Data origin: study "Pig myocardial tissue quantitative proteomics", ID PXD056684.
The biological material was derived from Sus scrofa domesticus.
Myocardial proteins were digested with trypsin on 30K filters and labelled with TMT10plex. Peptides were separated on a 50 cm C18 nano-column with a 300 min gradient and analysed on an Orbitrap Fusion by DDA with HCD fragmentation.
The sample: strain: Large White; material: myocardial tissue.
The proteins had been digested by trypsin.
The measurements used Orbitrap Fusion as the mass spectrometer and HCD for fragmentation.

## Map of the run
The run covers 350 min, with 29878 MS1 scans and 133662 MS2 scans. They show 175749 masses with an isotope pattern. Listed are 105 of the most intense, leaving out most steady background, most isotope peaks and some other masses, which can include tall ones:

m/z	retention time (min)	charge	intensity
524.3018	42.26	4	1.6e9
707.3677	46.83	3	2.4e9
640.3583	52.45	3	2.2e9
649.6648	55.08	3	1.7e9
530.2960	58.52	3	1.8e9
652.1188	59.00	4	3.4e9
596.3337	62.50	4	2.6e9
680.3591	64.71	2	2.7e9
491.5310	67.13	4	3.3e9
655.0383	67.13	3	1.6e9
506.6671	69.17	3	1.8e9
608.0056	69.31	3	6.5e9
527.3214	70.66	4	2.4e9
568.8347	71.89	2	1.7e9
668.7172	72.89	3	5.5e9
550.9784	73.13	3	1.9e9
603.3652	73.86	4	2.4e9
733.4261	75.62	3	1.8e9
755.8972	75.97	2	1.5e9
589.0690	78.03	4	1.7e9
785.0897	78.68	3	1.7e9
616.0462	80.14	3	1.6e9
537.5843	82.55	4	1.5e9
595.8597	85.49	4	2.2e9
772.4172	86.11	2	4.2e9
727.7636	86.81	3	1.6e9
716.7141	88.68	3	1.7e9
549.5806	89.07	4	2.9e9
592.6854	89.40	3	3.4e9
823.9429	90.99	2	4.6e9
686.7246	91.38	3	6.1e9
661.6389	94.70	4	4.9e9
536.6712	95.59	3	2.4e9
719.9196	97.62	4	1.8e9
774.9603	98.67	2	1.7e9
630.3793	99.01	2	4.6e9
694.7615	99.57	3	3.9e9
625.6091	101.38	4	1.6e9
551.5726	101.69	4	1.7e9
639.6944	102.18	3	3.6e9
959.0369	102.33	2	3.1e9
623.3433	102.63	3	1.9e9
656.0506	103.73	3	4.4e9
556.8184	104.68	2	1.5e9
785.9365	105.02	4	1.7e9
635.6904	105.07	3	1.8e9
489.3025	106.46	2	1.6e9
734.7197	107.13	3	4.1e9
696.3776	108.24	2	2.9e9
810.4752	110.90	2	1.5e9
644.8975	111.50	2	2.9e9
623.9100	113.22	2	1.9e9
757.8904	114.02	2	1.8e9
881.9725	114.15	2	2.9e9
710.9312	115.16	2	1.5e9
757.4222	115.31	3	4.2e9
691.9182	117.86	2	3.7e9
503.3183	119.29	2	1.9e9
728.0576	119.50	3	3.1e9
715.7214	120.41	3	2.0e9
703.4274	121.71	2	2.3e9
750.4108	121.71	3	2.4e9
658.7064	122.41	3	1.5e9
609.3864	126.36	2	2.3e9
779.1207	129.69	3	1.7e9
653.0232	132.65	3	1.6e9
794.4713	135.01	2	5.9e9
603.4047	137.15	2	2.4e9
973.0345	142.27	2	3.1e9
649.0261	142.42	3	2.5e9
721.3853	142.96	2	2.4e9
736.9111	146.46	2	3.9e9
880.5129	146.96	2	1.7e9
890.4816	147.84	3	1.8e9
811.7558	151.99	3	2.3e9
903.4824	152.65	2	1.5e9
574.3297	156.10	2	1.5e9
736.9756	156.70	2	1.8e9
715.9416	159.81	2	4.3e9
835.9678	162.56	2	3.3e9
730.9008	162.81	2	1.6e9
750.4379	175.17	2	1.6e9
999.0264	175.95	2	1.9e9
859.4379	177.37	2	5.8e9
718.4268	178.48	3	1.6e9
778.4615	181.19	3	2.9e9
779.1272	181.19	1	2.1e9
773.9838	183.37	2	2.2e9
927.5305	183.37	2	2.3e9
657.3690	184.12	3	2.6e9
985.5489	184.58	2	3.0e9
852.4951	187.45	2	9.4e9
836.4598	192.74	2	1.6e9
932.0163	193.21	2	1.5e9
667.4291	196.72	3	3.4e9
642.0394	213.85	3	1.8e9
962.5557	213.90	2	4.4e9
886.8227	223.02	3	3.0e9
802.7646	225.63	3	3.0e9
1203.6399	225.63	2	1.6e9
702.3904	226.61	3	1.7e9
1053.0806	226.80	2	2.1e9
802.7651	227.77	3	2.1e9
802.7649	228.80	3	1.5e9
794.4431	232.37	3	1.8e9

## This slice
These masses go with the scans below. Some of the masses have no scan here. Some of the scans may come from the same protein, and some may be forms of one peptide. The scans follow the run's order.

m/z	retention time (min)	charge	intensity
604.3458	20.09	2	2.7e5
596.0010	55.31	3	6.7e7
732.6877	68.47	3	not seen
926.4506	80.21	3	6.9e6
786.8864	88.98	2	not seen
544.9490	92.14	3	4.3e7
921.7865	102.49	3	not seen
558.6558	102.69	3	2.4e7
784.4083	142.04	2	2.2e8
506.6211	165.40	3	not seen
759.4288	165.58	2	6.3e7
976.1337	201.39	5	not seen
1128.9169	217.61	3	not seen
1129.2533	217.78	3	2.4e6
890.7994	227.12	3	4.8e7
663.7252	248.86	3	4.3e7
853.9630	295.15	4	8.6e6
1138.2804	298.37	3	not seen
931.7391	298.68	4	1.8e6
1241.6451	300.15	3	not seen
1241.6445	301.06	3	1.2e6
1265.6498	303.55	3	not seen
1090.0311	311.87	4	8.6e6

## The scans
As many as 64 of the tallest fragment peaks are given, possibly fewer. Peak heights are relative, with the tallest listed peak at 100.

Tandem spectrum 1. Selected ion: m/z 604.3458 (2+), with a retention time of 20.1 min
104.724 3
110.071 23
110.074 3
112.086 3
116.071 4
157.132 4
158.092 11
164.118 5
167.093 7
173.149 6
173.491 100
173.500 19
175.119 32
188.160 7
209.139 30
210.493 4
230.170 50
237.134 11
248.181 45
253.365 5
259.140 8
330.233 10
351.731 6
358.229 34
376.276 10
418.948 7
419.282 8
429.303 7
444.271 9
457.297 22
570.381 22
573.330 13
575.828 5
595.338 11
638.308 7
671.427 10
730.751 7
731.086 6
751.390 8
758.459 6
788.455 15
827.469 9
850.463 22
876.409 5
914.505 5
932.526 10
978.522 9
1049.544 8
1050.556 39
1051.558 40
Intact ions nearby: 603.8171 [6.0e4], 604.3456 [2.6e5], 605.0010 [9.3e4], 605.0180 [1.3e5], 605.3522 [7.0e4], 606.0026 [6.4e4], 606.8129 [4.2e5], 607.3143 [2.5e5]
Plausible peptides:
#1 (+229.16)-QVITSSSTR [0.99]
Peak labels:
230.170,whole tag
358.229,b(1)
175.119,y(1)
850.463,y(8)
457.297,b(2)
570.381,b(3)
595.338,parent-H2O++
158.092,y(1)-NH3
330.233,a(1)
671.427,b(4)
932.526,b(7)
751.390,y(7)
259.140,y(2)-NH3
429.303,a(2)
638.308,y(6)
758.459,b(5)
914.505,b(7)-H2O
112.086,R-NH3 immonium

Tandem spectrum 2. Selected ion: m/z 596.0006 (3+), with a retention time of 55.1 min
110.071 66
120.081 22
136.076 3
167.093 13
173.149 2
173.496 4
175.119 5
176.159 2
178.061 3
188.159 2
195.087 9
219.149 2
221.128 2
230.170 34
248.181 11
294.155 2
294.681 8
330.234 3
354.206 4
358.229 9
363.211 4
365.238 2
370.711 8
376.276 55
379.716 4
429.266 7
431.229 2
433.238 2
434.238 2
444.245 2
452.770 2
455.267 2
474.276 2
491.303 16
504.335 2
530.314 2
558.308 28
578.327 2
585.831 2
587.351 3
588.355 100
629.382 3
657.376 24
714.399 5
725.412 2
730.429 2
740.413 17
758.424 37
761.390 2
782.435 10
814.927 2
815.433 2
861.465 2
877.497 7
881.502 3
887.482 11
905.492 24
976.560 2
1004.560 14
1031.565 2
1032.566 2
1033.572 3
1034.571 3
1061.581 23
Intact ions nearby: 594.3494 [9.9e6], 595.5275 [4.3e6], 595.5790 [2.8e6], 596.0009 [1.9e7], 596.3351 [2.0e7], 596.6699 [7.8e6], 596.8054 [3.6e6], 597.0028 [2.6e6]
Plausible peptides:
#1 (+229.16)-QAEVTFVGHPDK(+229.16) [0.99]
Peak labels:
588.355,y(3)
110.071,H immonium
376.276,y(1)
758.424,b(5)
230.170,whole tag
558.308,b(3)
905.492,b(6)
657.376,b(4)
1061.581,b(8)
120.081,F immonium
740.413,b(5)-H2O
491.303,y(2)
1004.560,b(7)
167.093,internal GH-CO
887.482,b(6)-H2O
782.435,y(5)
358.229,b(1)
195.087,internal GH
294.681,y(3)++
877.497,a(6)
429.266,b(2)
363.211,y(4)++
354.206,y(4)-H2O++
881.502,y(6)
629.382,a(4)
330.234,a(1)
530.314,a(3)
725.412,y(4)
474.276,y(2)-NH3
730.429,a(5)
976.560,a(7)
294.155,internal VGH

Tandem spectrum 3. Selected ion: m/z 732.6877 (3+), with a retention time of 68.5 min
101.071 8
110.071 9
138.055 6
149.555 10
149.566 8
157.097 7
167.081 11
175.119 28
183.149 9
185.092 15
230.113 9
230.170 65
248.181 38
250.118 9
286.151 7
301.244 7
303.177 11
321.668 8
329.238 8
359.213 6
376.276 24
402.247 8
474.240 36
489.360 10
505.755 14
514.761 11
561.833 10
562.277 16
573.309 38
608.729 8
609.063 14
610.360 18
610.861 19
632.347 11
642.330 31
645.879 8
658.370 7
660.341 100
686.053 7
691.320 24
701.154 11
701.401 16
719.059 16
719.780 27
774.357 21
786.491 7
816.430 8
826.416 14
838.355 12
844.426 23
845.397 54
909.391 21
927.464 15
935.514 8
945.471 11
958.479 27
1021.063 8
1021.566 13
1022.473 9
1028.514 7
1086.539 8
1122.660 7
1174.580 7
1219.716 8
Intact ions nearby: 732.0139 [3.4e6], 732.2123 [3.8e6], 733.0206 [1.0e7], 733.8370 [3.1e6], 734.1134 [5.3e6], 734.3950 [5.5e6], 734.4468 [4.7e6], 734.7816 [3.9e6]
Plausible peptides:
#1 (+229.16)-EDVSPSTTQLAM(+15.99)EC(+57.02)VQR [0.99]
Peak labels:
660.341,b(4)
230.170,whole tag
845.397,y(7)-CH4SO
573.309,b(3)
474.240,b(2)
642.330,b(4)-H2O
175.119,y(1)
958.479,y(8)-CH4SO
691.320,y(5)
844.426,b(6)
909.391,y(7)
774.357,y(6)-CH4SO
562.277,y(4)
927.464,b(7)-H2O
185.092,internal SP
826.416,b(6)-H2O
838.355,y(6)
632.347,a(4)
945.471,b(7)
303.177,y(2)
167.081,internal SP-H2O
1022.473,y(8)
230.113,internal TQ
1086.539,y(9)-CH4SO
402.247,y(3)
816.430,a(6)
101.071,Q immonium
157.097,internal SP-CO
286.151,y(2)-NH3
1174.580,b(9)
1028.514,b(8)-H2O
359.213,b(1)

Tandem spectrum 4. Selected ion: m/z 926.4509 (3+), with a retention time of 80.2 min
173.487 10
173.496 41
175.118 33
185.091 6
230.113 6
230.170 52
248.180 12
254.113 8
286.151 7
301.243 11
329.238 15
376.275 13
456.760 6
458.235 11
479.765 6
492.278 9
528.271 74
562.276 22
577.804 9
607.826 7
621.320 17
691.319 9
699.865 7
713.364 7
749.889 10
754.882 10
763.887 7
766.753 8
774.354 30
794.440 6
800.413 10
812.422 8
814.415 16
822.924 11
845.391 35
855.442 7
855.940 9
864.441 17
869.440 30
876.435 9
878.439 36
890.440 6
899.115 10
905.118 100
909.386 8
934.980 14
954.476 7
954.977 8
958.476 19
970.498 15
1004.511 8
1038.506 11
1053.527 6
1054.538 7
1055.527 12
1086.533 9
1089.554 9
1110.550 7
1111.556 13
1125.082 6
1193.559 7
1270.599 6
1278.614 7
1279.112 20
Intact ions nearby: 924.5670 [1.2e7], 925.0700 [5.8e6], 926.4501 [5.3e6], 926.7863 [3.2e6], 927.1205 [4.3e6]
Compared with scan 3, the neutral mass is about 581.29 Da heavier. The peaks in common include that scan's y(1), y(4), y(5) and y(7). Shifted by that mass: that scan's b(2) to 1055.527 (b(6) here).
Plausible peptides:
#1 (+229.16)-VYYREDVSPSTTQLAM(+15.99)EC(+57.02)VQR [0.99]
Peak labels:
905.118,parent-CH4SO+++
528.271,b(6)++
230.170,whole tag
878.439,b(13)++
845.391,y(7)-CH4SO
175.118,y(1)
774.354,y(6)-CH4SO
869.440,b(13)-H2O++
562.276,y(4)
958.476,y(8)-CH4SO
621.320,b(8)++
814.415,b(12)++
970.498,b(15)++
329.238,b(1)
934.980,b(14)++
1055.527,b(6)
1038.506,b(6)-NH3
301.243,a(1)
754.882,b(11)-H2O++
1086.533,y(9)-CH4SO
691.319,y(5)
577.804,b(7)++
909.386,y(7)
286.151,y(2)-NH3
713.364,b(10)++
763.887,b(11)++
794.440,b(4)-NH3

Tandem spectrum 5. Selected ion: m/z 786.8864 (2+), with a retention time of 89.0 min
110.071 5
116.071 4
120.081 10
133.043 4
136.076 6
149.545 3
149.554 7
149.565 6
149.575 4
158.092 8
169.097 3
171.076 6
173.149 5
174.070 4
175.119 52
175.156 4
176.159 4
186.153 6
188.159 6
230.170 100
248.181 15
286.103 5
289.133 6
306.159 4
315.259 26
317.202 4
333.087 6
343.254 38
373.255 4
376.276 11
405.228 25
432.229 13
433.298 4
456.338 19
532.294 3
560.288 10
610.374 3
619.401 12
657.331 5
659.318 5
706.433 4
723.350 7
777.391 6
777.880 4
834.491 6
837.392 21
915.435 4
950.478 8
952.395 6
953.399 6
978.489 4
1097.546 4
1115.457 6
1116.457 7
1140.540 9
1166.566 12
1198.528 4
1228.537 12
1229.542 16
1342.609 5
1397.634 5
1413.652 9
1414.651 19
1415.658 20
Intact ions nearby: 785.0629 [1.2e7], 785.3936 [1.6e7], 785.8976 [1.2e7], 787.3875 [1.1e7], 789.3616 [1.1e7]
Plausible peptides:
#1 (+229.16)-SDGAYNIFANDR as its M+1 isotope [0.99]
Peak labels:
230.170,whole tag
175.119,y(1)
837.392,b(6)
432.229,b(2)
120.081,F immonium
560.288,b(4)
1140.540,y(10)
158.092,y(1)-NH3
950.478,b(7)
723.350,b(5)
136.076,Y immonium
317.202,b(1)
1097.546,b(8)
532.294,a(4)

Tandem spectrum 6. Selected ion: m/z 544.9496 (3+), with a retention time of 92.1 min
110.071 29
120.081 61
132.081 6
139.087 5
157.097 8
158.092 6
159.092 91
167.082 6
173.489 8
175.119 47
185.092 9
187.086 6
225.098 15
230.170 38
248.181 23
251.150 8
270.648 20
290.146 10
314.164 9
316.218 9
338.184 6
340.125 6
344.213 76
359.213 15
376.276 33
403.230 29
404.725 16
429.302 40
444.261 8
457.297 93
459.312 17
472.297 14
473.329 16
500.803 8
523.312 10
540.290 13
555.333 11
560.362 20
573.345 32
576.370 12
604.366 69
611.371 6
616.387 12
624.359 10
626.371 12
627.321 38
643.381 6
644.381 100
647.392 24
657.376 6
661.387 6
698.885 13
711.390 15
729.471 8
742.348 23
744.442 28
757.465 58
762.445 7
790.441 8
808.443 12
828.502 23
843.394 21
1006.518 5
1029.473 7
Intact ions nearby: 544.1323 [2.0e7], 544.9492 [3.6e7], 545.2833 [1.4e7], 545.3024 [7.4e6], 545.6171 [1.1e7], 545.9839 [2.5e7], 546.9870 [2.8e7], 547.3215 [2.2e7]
Plausible peptides:
#1 (+229.16)-NIFWTDSHLDR [0.99]
Peak labels:
457.297,b(2)
159.092,W immonium
344.213,b(1)
604.366,b(3)
120.081,F immonium
175.119,y(1)
429.302,a(2)
627.321,y(5)
230.170,whole tag
110.071,H immonium
403.230,y(3)
742.348,y(6)
843.394,y(7)
270.648,y(4)++
225.098,internal SH
540.290,y(4)
576.370,a(3)
290.146,y(2)
316.218,a(1)
314.164,y(5)++
251.150,internal HL
790.441,b(4)
1029.473,y(8)
762.445,a(4)
340.125,internal DSH
338.184,internal SHL
158.092,y(1)-NH3
1006.518,b(6)

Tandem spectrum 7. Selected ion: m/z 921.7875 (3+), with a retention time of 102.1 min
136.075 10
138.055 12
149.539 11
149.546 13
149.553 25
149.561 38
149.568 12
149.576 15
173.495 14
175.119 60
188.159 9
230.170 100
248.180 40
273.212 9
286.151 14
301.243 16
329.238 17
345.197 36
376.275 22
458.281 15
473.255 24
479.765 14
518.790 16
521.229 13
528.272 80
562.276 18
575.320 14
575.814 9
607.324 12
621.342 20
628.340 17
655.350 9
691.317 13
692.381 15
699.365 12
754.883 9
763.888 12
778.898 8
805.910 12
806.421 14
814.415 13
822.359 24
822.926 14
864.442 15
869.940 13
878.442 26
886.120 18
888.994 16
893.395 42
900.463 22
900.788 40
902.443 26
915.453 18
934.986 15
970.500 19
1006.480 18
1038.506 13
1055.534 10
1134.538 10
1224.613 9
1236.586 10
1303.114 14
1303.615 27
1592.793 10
Plausible peptides:
#1 (+229.16)-VYYREDVSPSTTQLAMEC(+57.02)VQR as its M+2 isotope [0.99]
Peak labels:
230.170,whole tag
528.272,b(6)++
175.119,y(1)
893.395,y(7)
878.442,b(13)++
822.359,y(6)
970.500,b(15)++
1006.480,y(8)
562.276,y(4)
915.453,parent-NH3+++
329.238,b(1)
301.243,a(1)
934.986,b(14)++
286.151,y(2)-NH3
1038.506,b(6)-NH3
691.317,y(5)
814.415,b(12)++
763.888,b(11)++
136.075,Y immonium
1134.538,y(9)
1055.534,b(6)
754.883,b(11)-H2O++
1224.613,b(8)-NH3

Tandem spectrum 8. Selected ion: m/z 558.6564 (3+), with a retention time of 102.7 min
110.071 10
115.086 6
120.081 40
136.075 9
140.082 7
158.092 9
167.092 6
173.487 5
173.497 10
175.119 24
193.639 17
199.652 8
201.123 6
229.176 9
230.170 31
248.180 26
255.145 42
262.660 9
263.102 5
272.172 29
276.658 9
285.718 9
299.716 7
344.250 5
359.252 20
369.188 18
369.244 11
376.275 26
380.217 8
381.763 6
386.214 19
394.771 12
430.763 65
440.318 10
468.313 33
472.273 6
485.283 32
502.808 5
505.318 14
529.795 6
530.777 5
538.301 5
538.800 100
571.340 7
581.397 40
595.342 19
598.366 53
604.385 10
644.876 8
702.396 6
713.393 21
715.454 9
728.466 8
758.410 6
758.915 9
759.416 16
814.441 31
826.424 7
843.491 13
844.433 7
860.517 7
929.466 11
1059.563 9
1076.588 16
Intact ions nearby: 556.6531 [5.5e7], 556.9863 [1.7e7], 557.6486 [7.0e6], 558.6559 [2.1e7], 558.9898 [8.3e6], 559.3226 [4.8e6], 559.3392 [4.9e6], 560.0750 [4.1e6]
Plausible peptides:
#1 (+229.16)-RVLFDTDLVNPR [0.99]
Peak labels:
538.800,b(7)++
430.763,b(5)++
598.366,y(5)
255.145,y(2)-NH3
120.081,F immonium
581.397,b(3)-NH3
468.313,b(2)-NH3
485.283,y(4)
230.170,whole tag
814.441,y(7)
272.172,y(2)
175.119,y(1)
713.393,y(6)
595.342,b(8)++
386.214,y(3)
369.188,y(3)-NH3
193.639,b(1)++
1076.588,b(7)
843.491,b(5)-NH3
929.466,y(8)
1059.563,b(7)-NH3
158.092,y(1)-NH3
644.876,b(9)++
728.466,b(4)-NH3
860.517,b(5)
299.716,b(3)++
529.795,b(7)-H2O++
263.102,internal FD

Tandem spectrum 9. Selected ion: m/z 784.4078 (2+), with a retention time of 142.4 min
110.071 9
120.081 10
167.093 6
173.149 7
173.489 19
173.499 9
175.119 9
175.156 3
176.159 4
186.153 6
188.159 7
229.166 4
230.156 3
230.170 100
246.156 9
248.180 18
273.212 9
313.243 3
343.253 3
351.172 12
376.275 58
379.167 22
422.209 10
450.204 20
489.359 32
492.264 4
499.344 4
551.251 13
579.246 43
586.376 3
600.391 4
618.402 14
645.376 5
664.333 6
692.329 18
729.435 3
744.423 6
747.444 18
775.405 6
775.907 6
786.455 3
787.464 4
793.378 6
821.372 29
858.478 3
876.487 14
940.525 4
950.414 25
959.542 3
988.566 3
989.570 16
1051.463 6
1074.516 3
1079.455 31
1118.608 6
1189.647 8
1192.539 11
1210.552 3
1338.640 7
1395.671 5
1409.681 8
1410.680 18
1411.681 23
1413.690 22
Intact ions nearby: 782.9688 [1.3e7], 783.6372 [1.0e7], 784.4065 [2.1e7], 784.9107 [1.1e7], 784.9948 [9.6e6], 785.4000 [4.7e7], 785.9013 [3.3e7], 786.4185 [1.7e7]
Plausible peptides: unidentified

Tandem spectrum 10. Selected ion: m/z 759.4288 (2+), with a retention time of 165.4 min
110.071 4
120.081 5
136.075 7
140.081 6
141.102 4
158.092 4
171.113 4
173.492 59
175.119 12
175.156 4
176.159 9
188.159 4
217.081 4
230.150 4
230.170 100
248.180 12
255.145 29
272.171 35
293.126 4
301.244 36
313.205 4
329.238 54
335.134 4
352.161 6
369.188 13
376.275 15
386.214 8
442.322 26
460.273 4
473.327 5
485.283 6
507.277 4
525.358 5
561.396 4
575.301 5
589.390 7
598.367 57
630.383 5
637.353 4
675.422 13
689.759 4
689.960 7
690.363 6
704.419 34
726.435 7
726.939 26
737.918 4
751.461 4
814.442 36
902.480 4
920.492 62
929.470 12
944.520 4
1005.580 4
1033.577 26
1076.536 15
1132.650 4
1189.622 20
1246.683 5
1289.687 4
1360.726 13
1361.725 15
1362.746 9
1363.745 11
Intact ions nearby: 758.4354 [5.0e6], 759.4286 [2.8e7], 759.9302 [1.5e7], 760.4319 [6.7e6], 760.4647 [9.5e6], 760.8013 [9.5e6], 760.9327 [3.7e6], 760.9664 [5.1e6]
Against scan 8, the neutral mass is about 156.10 Da lighter. The peaks in common include scan 8's y(1), y(2), y(3), y(4), y(5), y(7) and y(8). Moved by the same mass: that scan's b(5) to 704.419 (b(4) here), b(7) to 920.492 (b(6) here).
Plausible peptides:
#1 (+229.16)-VLFDTDLVNPR [0.99]
Peak labels:
230.170,whole tag
920.492,b(6)
598.367,y(5)
329.238,b(1)
814.442,y(7)
301.244,a(1)
272.171,y(2)
704.419,b(4)
255.145,y(2)-NH3
1033.577,b(7)
442.322,b(2)
1189.622,y(10)
1076.536,y(9)
369.188,y(3)-NH3
175.119,y(1)
929.470,y(8)
386.214,y(3)
589.390,b(3)
485.283,y(4)
1246.683,b(9)
120.081,F immonium
1132.650,b(8)
158.092,y(1)-NH3
1005.580,a(7)
561.396,a(3)
902.480,b(6)-H2O
217.081,internal DT

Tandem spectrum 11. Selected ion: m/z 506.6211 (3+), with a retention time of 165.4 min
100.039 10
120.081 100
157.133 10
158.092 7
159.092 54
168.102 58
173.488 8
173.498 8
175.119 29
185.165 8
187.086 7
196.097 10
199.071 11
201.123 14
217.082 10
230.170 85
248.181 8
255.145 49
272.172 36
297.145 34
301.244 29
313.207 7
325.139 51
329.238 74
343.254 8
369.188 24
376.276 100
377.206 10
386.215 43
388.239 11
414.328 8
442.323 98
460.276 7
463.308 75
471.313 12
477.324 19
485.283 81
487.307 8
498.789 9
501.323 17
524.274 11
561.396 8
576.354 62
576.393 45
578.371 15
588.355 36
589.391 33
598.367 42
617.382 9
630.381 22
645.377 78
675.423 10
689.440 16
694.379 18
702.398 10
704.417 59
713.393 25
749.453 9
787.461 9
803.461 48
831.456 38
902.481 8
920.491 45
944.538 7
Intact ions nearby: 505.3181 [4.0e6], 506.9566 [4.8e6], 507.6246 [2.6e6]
Same neutral mass as scan 10, in a different charge state and at about the same time. Shared peaks include that scan's b(3), b(4), b(6), y(1), y(2), y(3), y(4) and y(5).
Plausible peptides:
#1 (+229.16)-VLFDTDLVNPR [0.99]
Peak labels:
120.081,F immonium
442.323,b(2)
230.170,whole tag
485.283,y(4)
329.238,b(1)
704.417,b(4)
255.145,y(2)-NH3
920.491,b(6)
386.215,y(3)
598.367,y(5)
272.172,y(2)
589.391,b(3)
175.119,y(1)
301.244,a(1)
713.393,y(6)
369.188,y(3)-NH3
199.071,internal DT-H2O
217.082,internal DT
787.461,b(5)-H2O
902.481,b(6)-H2O
561.396,a(3)
414.328,a(2)
158.092,y(1)-NH3
Probable second peptide in the scan: (+229.16)-GTLSGWILSK(+229.16), charge 3, m/z 507.31; its peaks: y(1) 376.276, b(2) 388.239, y(2) 463.308, b(3) 501.323, y(3) 576.393, b(4) 588.355, b(5) 645.377, b(6) 831.456, b(7) 944.538

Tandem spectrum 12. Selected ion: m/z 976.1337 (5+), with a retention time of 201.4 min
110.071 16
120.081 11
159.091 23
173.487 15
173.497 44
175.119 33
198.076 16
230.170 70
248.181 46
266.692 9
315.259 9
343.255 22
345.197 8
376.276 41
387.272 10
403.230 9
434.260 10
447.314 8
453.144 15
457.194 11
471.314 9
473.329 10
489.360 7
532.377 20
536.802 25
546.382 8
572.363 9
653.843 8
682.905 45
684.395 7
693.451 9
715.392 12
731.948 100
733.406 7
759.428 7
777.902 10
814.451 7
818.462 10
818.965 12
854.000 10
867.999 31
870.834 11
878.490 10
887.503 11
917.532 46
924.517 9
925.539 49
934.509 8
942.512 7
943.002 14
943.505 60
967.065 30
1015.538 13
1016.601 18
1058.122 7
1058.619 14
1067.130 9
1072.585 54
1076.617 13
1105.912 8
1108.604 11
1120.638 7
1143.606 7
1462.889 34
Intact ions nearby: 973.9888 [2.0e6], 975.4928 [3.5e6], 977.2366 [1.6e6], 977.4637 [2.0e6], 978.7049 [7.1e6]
Plausible peptides:
#1 (+229.16)-GFPEVTFK(+229.16)PSSVVVVTWENVAPYQGPGK(+229.16)DPAQEDK(+229.16)R as its M+1 isotope [0.75]
#2 (+229.16)-GFPEVTFK(+229.16)PSSVVVVTWEN(+0.98)VAPYQGPGK(+229.16)DPAQEDK(+229.16)R [0.05]
#3 (+229.16)-GFPEVTFK(+229.16)PSSVVVVTWENVAPYQ(+0.98)GPGK(+229.16)DPAQEDK(+229.16)R [0.05]
The extra dalton could be deamidation or an isotope peak.
Peak labels for the leading candidate:
230.170,whole tag
917.532,b(13)++
682.905,b(8)++
175.119,y(1)
867.999,b(12)++
967.065,b(14)++
536.802,y(7)++
159.091,W immonium
532.377,y(2)
1016.601,b(15)++
1058.619,b(16)-NH3++
1015.538,y(14)-NH3++
715.392,y(15)+++
818.965,b(11)++ isotope
120.081,F immonium
818.462,b(11)++
434.260,b(2)
878.490,y(12)++
1067.130,b(16)++
266.692,y(2)++
759.428,b(5)
1058.122,b(16)-H2O++

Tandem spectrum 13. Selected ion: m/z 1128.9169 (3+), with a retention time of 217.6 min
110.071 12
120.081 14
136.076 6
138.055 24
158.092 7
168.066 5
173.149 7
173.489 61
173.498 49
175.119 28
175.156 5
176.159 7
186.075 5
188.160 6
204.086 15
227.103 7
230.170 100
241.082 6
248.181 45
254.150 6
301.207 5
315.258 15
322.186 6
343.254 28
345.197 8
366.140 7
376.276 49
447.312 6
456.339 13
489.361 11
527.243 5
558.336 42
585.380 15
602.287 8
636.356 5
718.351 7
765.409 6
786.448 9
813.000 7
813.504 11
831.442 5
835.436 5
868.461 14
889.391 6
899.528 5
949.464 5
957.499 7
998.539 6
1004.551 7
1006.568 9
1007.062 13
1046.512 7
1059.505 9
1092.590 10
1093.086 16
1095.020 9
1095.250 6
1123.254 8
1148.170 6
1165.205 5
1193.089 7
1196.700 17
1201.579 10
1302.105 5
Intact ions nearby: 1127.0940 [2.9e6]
Plausible peptides:
#1 (+229.16)-LLEQEDEDGDEEEK(+229.16)APVTLLDAAGLAR [0.99]
Peak labels:
230.170,whole tag
558.336,y(6)
343.254,b(1)
175.119,y(1)
1196.700,y(12)
1093.086,y(19)++ isotope
315.258,a(1)
585.380,b(3)
456.339,b(2)
1007.062,y(17)++ isotope
813.504,y(14)++ isotope
1092.590,y(19)++
1201.579,b(8)
1006.568,y(17)++
1059.505,b(14)++
1095.020,b(15)++
786.448,y(8)
813.000,y(14)++
158.092,y(1)-NH3
1193.089,b(17)++
899.528,y(9)

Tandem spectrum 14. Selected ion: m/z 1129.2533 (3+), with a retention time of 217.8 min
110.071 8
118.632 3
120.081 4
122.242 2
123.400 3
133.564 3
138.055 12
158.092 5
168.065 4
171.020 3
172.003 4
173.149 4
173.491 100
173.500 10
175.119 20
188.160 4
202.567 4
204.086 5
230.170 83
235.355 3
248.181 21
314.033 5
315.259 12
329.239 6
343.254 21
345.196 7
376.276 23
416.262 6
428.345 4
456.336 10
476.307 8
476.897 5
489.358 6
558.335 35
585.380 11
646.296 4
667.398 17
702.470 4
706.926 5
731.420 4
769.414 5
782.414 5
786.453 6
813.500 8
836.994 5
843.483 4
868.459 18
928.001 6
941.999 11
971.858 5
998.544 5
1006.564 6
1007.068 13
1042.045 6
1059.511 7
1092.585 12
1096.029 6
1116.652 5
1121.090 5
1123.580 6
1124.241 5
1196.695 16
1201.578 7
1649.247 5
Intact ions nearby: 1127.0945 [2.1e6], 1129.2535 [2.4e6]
Plausible peptides:
#1 (+229.16)-LLEQEDEDGDEEEK(+229.16)APVTLLDAAGLAR as its M+1 isotope [0.90]
Peak labels:
230.170,whole tag
558.335,y(6)
343.254,b(1)
175.119,y(1)
1196.695,y(12)
1007.068,y(17)++ isotope
1092.585,y(19)++
315.259,a(1)
585.380,b(3)
456.336,b(2)
1059.511,b(14)++
1201.578,b(8)
786.453,y(8)
1006.564,y(17)++
416.262,y(4)
769.414,y(8)-NH3
158.092,y(1)-NH3
428.345,a(2)

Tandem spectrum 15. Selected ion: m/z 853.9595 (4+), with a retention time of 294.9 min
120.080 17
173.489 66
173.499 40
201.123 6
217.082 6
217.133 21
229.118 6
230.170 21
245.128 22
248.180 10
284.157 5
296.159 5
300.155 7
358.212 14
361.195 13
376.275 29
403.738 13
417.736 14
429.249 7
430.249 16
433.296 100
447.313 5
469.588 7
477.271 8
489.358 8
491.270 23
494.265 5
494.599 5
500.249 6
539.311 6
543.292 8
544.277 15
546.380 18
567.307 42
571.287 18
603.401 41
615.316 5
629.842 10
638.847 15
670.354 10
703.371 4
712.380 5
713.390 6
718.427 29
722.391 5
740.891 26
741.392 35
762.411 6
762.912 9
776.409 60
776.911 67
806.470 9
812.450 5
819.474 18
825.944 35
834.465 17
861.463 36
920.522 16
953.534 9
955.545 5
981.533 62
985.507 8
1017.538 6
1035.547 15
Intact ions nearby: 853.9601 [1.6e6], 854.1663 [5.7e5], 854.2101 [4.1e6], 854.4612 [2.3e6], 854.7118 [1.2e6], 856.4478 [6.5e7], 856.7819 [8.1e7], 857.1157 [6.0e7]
Plausible peptides:
#1 (+229.16)-EAHPGLFPPTFGAVAPFLADLDTTDGLGK(+229.16) [0.99]
Peak labels:
433.296,y(2)
776.911,b(13)++ isotope
981.533,b(7)
776.409,b(13)++
567.307,b(3)
603.401,y(4)
861.463,b(15)++
825.944,b(14)++
741.392,b(12)++ isotope
718.427,y(5)
376.275,y(1)
740.891,b(12)++
491.270,b(7)++
245.128,internal FP
217.133,internal FP-CO
230.170,whole tag
819.474,y(6)
546.380,y(3)
571.287,internal PPTFGA
120.080,F immonium
834.465,b(6)
430.249,b(2)
920.522,y(7)
1035.547,y(8)
544.277,internal PFLAD
638.847,b(10)++
358.212,internal LFP
417.736,b(6)++
361.195,b(5)++
629.842,b(10)-H2O++
806.470,a(6)
953.534,a(7)
300.155,internal LAD
429.249,internal APFL
201.123,internal DL-CO
539.311,a(3)
500.249,internal PPTFG
1017.538,y(8)-H2O
217.082,internal DT
229.118,internal DL
712.380,b(11)++
284.157,b(3)++
296.159,internal PPT
703.371,b(5)-H2O

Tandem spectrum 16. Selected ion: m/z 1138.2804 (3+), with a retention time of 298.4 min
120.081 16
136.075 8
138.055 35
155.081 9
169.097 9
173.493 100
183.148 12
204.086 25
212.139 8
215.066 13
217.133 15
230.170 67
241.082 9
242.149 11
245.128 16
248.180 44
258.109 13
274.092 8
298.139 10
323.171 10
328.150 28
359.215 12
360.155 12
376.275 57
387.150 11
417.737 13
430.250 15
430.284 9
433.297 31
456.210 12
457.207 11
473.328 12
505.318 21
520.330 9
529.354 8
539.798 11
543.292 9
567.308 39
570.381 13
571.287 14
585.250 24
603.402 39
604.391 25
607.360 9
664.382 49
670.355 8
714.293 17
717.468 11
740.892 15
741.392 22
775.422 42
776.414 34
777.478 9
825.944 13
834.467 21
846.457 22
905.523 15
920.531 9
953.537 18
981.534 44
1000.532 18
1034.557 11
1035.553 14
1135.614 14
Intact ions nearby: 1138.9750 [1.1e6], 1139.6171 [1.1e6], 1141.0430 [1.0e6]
Same neutral mass as scan 15, in a different charge state, but 4 min later. Shared peaks include scan 15's b(12)++, b(13)++, b(14)++, y(1), y(2), y(4), y(7) and y(8).
Plausible peptides:
#1 (+229.16)-EAHPGLFPPTFGAVAPFLADLDTTDGLGK(+229.16) [0.99]
Peak labels:
230.170,whole tag
376.275,y(1)
981.534,b(7)
567.308,b(3)
603.402,y(4)
776.414,b(13)++
433.297,y(2)
846.457,y(14)++
741.392,b(12)++ isotope
834.467,b(6)
953.537,a(7)
120.081,F immonium
740.892,b(12)++
430.250,b(2)
1035.553,y(8)
571.287,internal PPTFGA
825.944,b(14)++
417.737,b(6)++
359.215,b(1)
539.798,b(8)++
242.149,internal AVA
920.531,y(7)
529.354,y(3)-NH3

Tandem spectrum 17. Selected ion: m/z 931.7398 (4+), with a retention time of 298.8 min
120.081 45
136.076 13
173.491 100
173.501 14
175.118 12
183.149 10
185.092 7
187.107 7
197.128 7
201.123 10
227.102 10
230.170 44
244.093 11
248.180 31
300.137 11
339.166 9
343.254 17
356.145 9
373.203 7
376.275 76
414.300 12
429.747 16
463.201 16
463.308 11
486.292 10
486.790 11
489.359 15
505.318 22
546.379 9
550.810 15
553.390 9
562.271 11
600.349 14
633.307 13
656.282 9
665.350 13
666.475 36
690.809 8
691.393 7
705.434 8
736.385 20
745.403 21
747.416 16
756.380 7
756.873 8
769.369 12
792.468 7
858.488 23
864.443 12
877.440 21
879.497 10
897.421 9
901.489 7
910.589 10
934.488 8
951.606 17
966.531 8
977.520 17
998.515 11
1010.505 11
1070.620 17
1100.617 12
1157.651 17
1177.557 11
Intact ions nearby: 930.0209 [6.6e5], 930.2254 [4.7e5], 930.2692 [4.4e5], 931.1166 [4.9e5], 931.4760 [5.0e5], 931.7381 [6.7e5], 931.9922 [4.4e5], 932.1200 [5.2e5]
Plausible peptides:
#1 (+229.16)-QELFPFGPGHGDLELEAGDDLVSPALELSTALR as its M+1 isotope [0.75]
Peak labels:
120.081,F immonium
230.170,whole tag
877.440,b(14)++
1070.620,y(10)
1157.651,y(11)
747.416,b(4)
600.349,b(3)
175.118,y(1)
998.515,b(16)++
1177.557,b(20)++
756.380,b(12)++

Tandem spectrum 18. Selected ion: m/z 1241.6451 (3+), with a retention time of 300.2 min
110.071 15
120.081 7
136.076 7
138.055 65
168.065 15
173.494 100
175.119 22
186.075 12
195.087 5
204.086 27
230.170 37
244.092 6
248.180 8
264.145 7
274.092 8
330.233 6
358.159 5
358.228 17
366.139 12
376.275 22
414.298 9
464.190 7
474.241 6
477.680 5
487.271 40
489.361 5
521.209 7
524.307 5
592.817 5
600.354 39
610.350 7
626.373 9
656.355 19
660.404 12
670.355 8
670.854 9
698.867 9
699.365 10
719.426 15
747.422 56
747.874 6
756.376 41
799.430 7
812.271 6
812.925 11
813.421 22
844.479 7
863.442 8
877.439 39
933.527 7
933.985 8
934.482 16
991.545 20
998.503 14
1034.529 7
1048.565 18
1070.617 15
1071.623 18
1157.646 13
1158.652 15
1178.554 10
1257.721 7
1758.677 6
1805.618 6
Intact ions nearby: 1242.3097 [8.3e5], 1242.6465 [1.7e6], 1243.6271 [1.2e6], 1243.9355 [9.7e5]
Plausible peptides:
#1 (+229.16)-QELFPFGPGHGDLELEAGDDLVSPALELSTALR [0.99]
Peak labels:
747.422,b(4)
756.376,b(12)++
487.271,b(2)
600.354,b(3)
877.439,b(14)++
230.170,whole tag
175.119,y(1)
991.545,b(6)
1071.623,y(10) isotope
1048.565,b(7)
358.228,b(1)
934.482,b(15)++ isotope
1158.652,y(11) isotope
110.071,H immonium
719.426,a(4)
1070.617,y(10)
998.503,b(16)++
1157.646,y(11)
660.404,y(6)
812.925,b(13)++
699.365,b(11)++ isotope
670.854,b(10)++ isotope
698.867,b(11)++
670.355,b(10)++
933.985,b(15)++
120.081,F immonium
844.479,b(5)
464.190,internal PGHGD
330.233,a(1)
244.092,internal AGD
358.159,internal DLE
524.307,internal PALEL
195.087,internal GH

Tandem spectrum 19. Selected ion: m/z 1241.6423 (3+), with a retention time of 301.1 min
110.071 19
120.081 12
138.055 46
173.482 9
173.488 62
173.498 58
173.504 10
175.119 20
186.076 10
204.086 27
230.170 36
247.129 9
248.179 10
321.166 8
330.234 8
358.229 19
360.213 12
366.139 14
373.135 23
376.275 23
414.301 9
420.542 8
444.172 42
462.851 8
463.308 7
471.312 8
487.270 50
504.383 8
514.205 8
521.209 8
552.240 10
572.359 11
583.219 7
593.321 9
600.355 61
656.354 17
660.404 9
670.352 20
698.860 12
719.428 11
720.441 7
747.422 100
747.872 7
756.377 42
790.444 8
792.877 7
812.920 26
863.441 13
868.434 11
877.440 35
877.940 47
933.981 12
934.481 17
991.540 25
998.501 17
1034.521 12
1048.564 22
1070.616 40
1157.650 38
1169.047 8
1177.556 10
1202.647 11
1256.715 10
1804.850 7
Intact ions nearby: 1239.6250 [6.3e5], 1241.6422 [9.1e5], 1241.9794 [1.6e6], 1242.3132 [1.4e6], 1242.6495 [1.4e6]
Same precursor as scan 18. The peaks in common include scan 18's b(13)++, b(14)++, b(15)++, b(16)++, y(1), y(6), y(10) and y(11).
Plausible peptides:
#1 (+229.16)-QELFPFGPGHGDLELEAGDDLVSPALELSTALR [0.99]
Peak labels:
747.422,b(4)
600.355,b(3)
487.270,b(2)
877.940,b(14)++ isotope
756.377,b(12)++
1070.616,y(10)
1157.650,y(11)
230.170,whole tag
877.440,b(14)++
812.920,b(13)++
991.540,b(6)
373.135,internal EAGD
1048.564,b(7)
175.119,y(1)
670.352,b(10)++
110.071,H immonium
358.229,b(1)
998.501,b(16)++
934.481,b(15)++ isotope
933.981,b(15)++
120.081,F immonium
698.860,b(11)++
868.434,b(14)-H2O++
572.359,a(3)
719.428,a(4)
1202.647,b(9)
1256.715,y(12)
1177.556,b(20)++
660.404,y(6)
1169.047,b(20)-NH3++
330.234,a(1)

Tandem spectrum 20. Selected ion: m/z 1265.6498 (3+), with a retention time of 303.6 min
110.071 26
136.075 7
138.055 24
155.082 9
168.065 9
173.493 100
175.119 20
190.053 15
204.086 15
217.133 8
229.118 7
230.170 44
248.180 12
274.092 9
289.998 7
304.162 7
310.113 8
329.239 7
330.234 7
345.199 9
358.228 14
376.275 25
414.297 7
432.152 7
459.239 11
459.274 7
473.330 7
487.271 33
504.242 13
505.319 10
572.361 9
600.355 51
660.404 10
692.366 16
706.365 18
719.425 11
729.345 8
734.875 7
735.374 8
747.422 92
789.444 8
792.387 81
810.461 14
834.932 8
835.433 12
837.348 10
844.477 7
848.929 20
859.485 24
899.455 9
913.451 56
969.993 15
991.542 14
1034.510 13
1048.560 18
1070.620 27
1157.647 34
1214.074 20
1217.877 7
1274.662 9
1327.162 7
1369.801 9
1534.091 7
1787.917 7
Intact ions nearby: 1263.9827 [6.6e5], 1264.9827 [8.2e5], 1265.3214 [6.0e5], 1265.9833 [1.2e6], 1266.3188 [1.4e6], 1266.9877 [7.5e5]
Plausible peptides:
#1 (+229.16)-QELFPFGPEHGDLELEAGDDLVSPALELSTALR [0.99]
Peak labels:
747.422,b(4)
792.387,b(12)++
913.451,b(14)++
600.355,b(3)
230.170,whole tag
1157.647,y(11)
487.271,b(2)
1070.620,y(10)
110.071,H immonium
848.929,b(13)++
175.119,y(1)
1048.560,b(7)
706.365,b(10)++
969.993,b(15)++
358.228,b(1)
991.542,b(6)
1034.510,b(16)++
719.425,a(4)
660.404,y(6)
1274.662,b(9)
572.361,a(3)
1369.801,y(13)
155.082,internal GP
789.444,y(7)
735.374,b(11)++ isotope
310.113,internal HGD
459.274,a(2)
734.875,b(11)++
844.477,b(5)
330.234,a(1)
229.118,internal DL

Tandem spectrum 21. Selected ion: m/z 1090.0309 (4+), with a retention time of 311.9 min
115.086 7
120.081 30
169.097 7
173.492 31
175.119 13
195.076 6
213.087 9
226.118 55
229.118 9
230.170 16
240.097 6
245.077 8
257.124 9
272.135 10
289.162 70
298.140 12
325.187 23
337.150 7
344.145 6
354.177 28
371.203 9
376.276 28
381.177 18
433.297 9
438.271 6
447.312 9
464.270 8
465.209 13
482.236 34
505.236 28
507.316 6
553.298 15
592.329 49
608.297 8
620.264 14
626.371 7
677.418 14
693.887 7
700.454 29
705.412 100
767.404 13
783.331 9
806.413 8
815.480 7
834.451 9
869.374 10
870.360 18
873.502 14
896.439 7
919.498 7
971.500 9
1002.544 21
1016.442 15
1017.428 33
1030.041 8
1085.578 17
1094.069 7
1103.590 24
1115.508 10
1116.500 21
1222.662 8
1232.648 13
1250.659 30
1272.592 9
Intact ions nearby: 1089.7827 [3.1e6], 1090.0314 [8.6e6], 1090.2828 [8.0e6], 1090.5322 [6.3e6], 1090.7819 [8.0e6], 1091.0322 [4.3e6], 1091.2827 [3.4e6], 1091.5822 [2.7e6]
Plausible peptides:
#1 (+229.16)-SFQLPAETFPQQQPQVIDVDEVEETGVVFSYN(+0.98)TDNR [0.90]
Peak labels:
705.412,b(4)
289.162,y(2)
226.118,internal PQ
592.329,b(3)
482.236,internal PQQQ
1017.428,y(8)
1250.659,b(9)
120.081,F immonium
354.177,internal PQQ
505.236,y(4)
1103.590,b(8)
325.187,internal PQV
1002.544,b(7)
1116.500,y(9)
870.360,y(7)
1085.578,b(8)-H2O
230.170,whole tag
553.298,internal PQVID
620.264,y(5)
677.418,a(4)
873.502,b(6)
175.119,y(1)
1232.648,b(9)-H2O
298.140,internal PAE
272.135,y(2)-NH3
1272.592,y(11)
229.118,internal ID
783.331,y(6)
257.124,internal QQ
245.077,internal DE
1222.662,a(9)
464.270,b(2)
169.097,internal PA
438.271,internal PQVI
344.145,internal VDE

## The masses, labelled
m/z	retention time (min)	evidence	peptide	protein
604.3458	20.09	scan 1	(+229.16)-QVITSSSTR	NID1
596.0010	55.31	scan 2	(+229.16)-QAEVTFVGHPDK(+229.16)	NID1
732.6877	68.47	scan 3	(+229.16)-EDVSPSTTQLAM(+15.99)EC(+57.02)VQR	NID1
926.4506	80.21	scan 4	(+229.16)-VYYREDVSPSTTQLAM(+15.99)EC(+57.02)VQR	NID1
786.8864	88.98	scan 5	(+229.16)-SDGAYNIFANDR as its M+1 isotope	NID1
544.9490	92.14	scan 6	(+229.16)-NIFWTDSHLDR	NID1
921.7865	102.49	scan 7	(+229.16)-VYYREDVSPSTTQLAMEC(+57.02)VQR as its M+2 isotope	NID1
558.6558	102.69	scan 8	(+229.16)-RVLFDTDLVNPR	NID1
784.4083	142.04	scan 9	no label	-
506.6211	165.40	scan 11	(+229.16)-VLFDTDLVNPR	NID1
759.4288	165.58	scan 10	(+229.16)-VLFDTDLVNPR	NID1
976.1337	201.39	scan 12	(+229.16)-GFPEVTFK(+229.16)PSSVVVVTWENVAPYQGPGK(+229.16)DPAQEDK(+229.16)R as its M+1 isotope (uncertain)	NID1
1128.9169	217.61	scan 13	(+229.16)-LLEQEDEDGDEEEK(+229.16)APVTLLDAAGLAR	PPM1F
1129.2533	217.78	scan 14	(+229.16)-LLEQEDEDGDEEEK(+229.16)APVTLLDAAGLAR as its M+1 isotope	PPM1F
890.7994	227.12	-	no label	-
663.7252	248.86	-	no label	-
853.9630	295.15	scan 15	(+229.16)-EAHPGLFPPTFGAVAPFLADLDTTDGLGK(+229.16)	NID1
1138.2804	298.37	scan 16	(+229.16)-EAHPGLFPPTFGAVAPFLADLDTTDGLGK(+229.16)	NID1
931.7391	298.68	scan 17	(+229.16)-QELFPFGPGHGDLELEAGDDLVSPALELSTALR as its M+1 isotope (uncertain)	NID1, if the peptide is right
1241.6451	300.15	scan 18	(+229.16)-QELFPFGPGHGDLELEAGDDLVSPALELSTALR	NID1
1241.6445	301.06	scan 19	(+229.16)-QELFPFGPGHGDLELEAGDDLVSPALELSTALR	NID1
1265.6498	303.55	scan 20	(+229.16)-QELFPFGPEHGDLELEAGDDLVSPALELSTALR	a variant or close relative of NID1
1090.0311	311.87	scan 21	(+229.16)-SFQLPAETFPQQQPQVIDVDEVEETGVVFSYN(+0.98)TDNR	NID1

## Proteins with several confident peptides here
- Scans 1, 2, 3, 4, 5, 6, 7, 8, 10, 11, 12, 15, 16, 18, 19, 20 and 21: 13 peptides of Nidogen-1 (NID1, F1RGY5) or of its close relatives. Scan 17 may belong here too.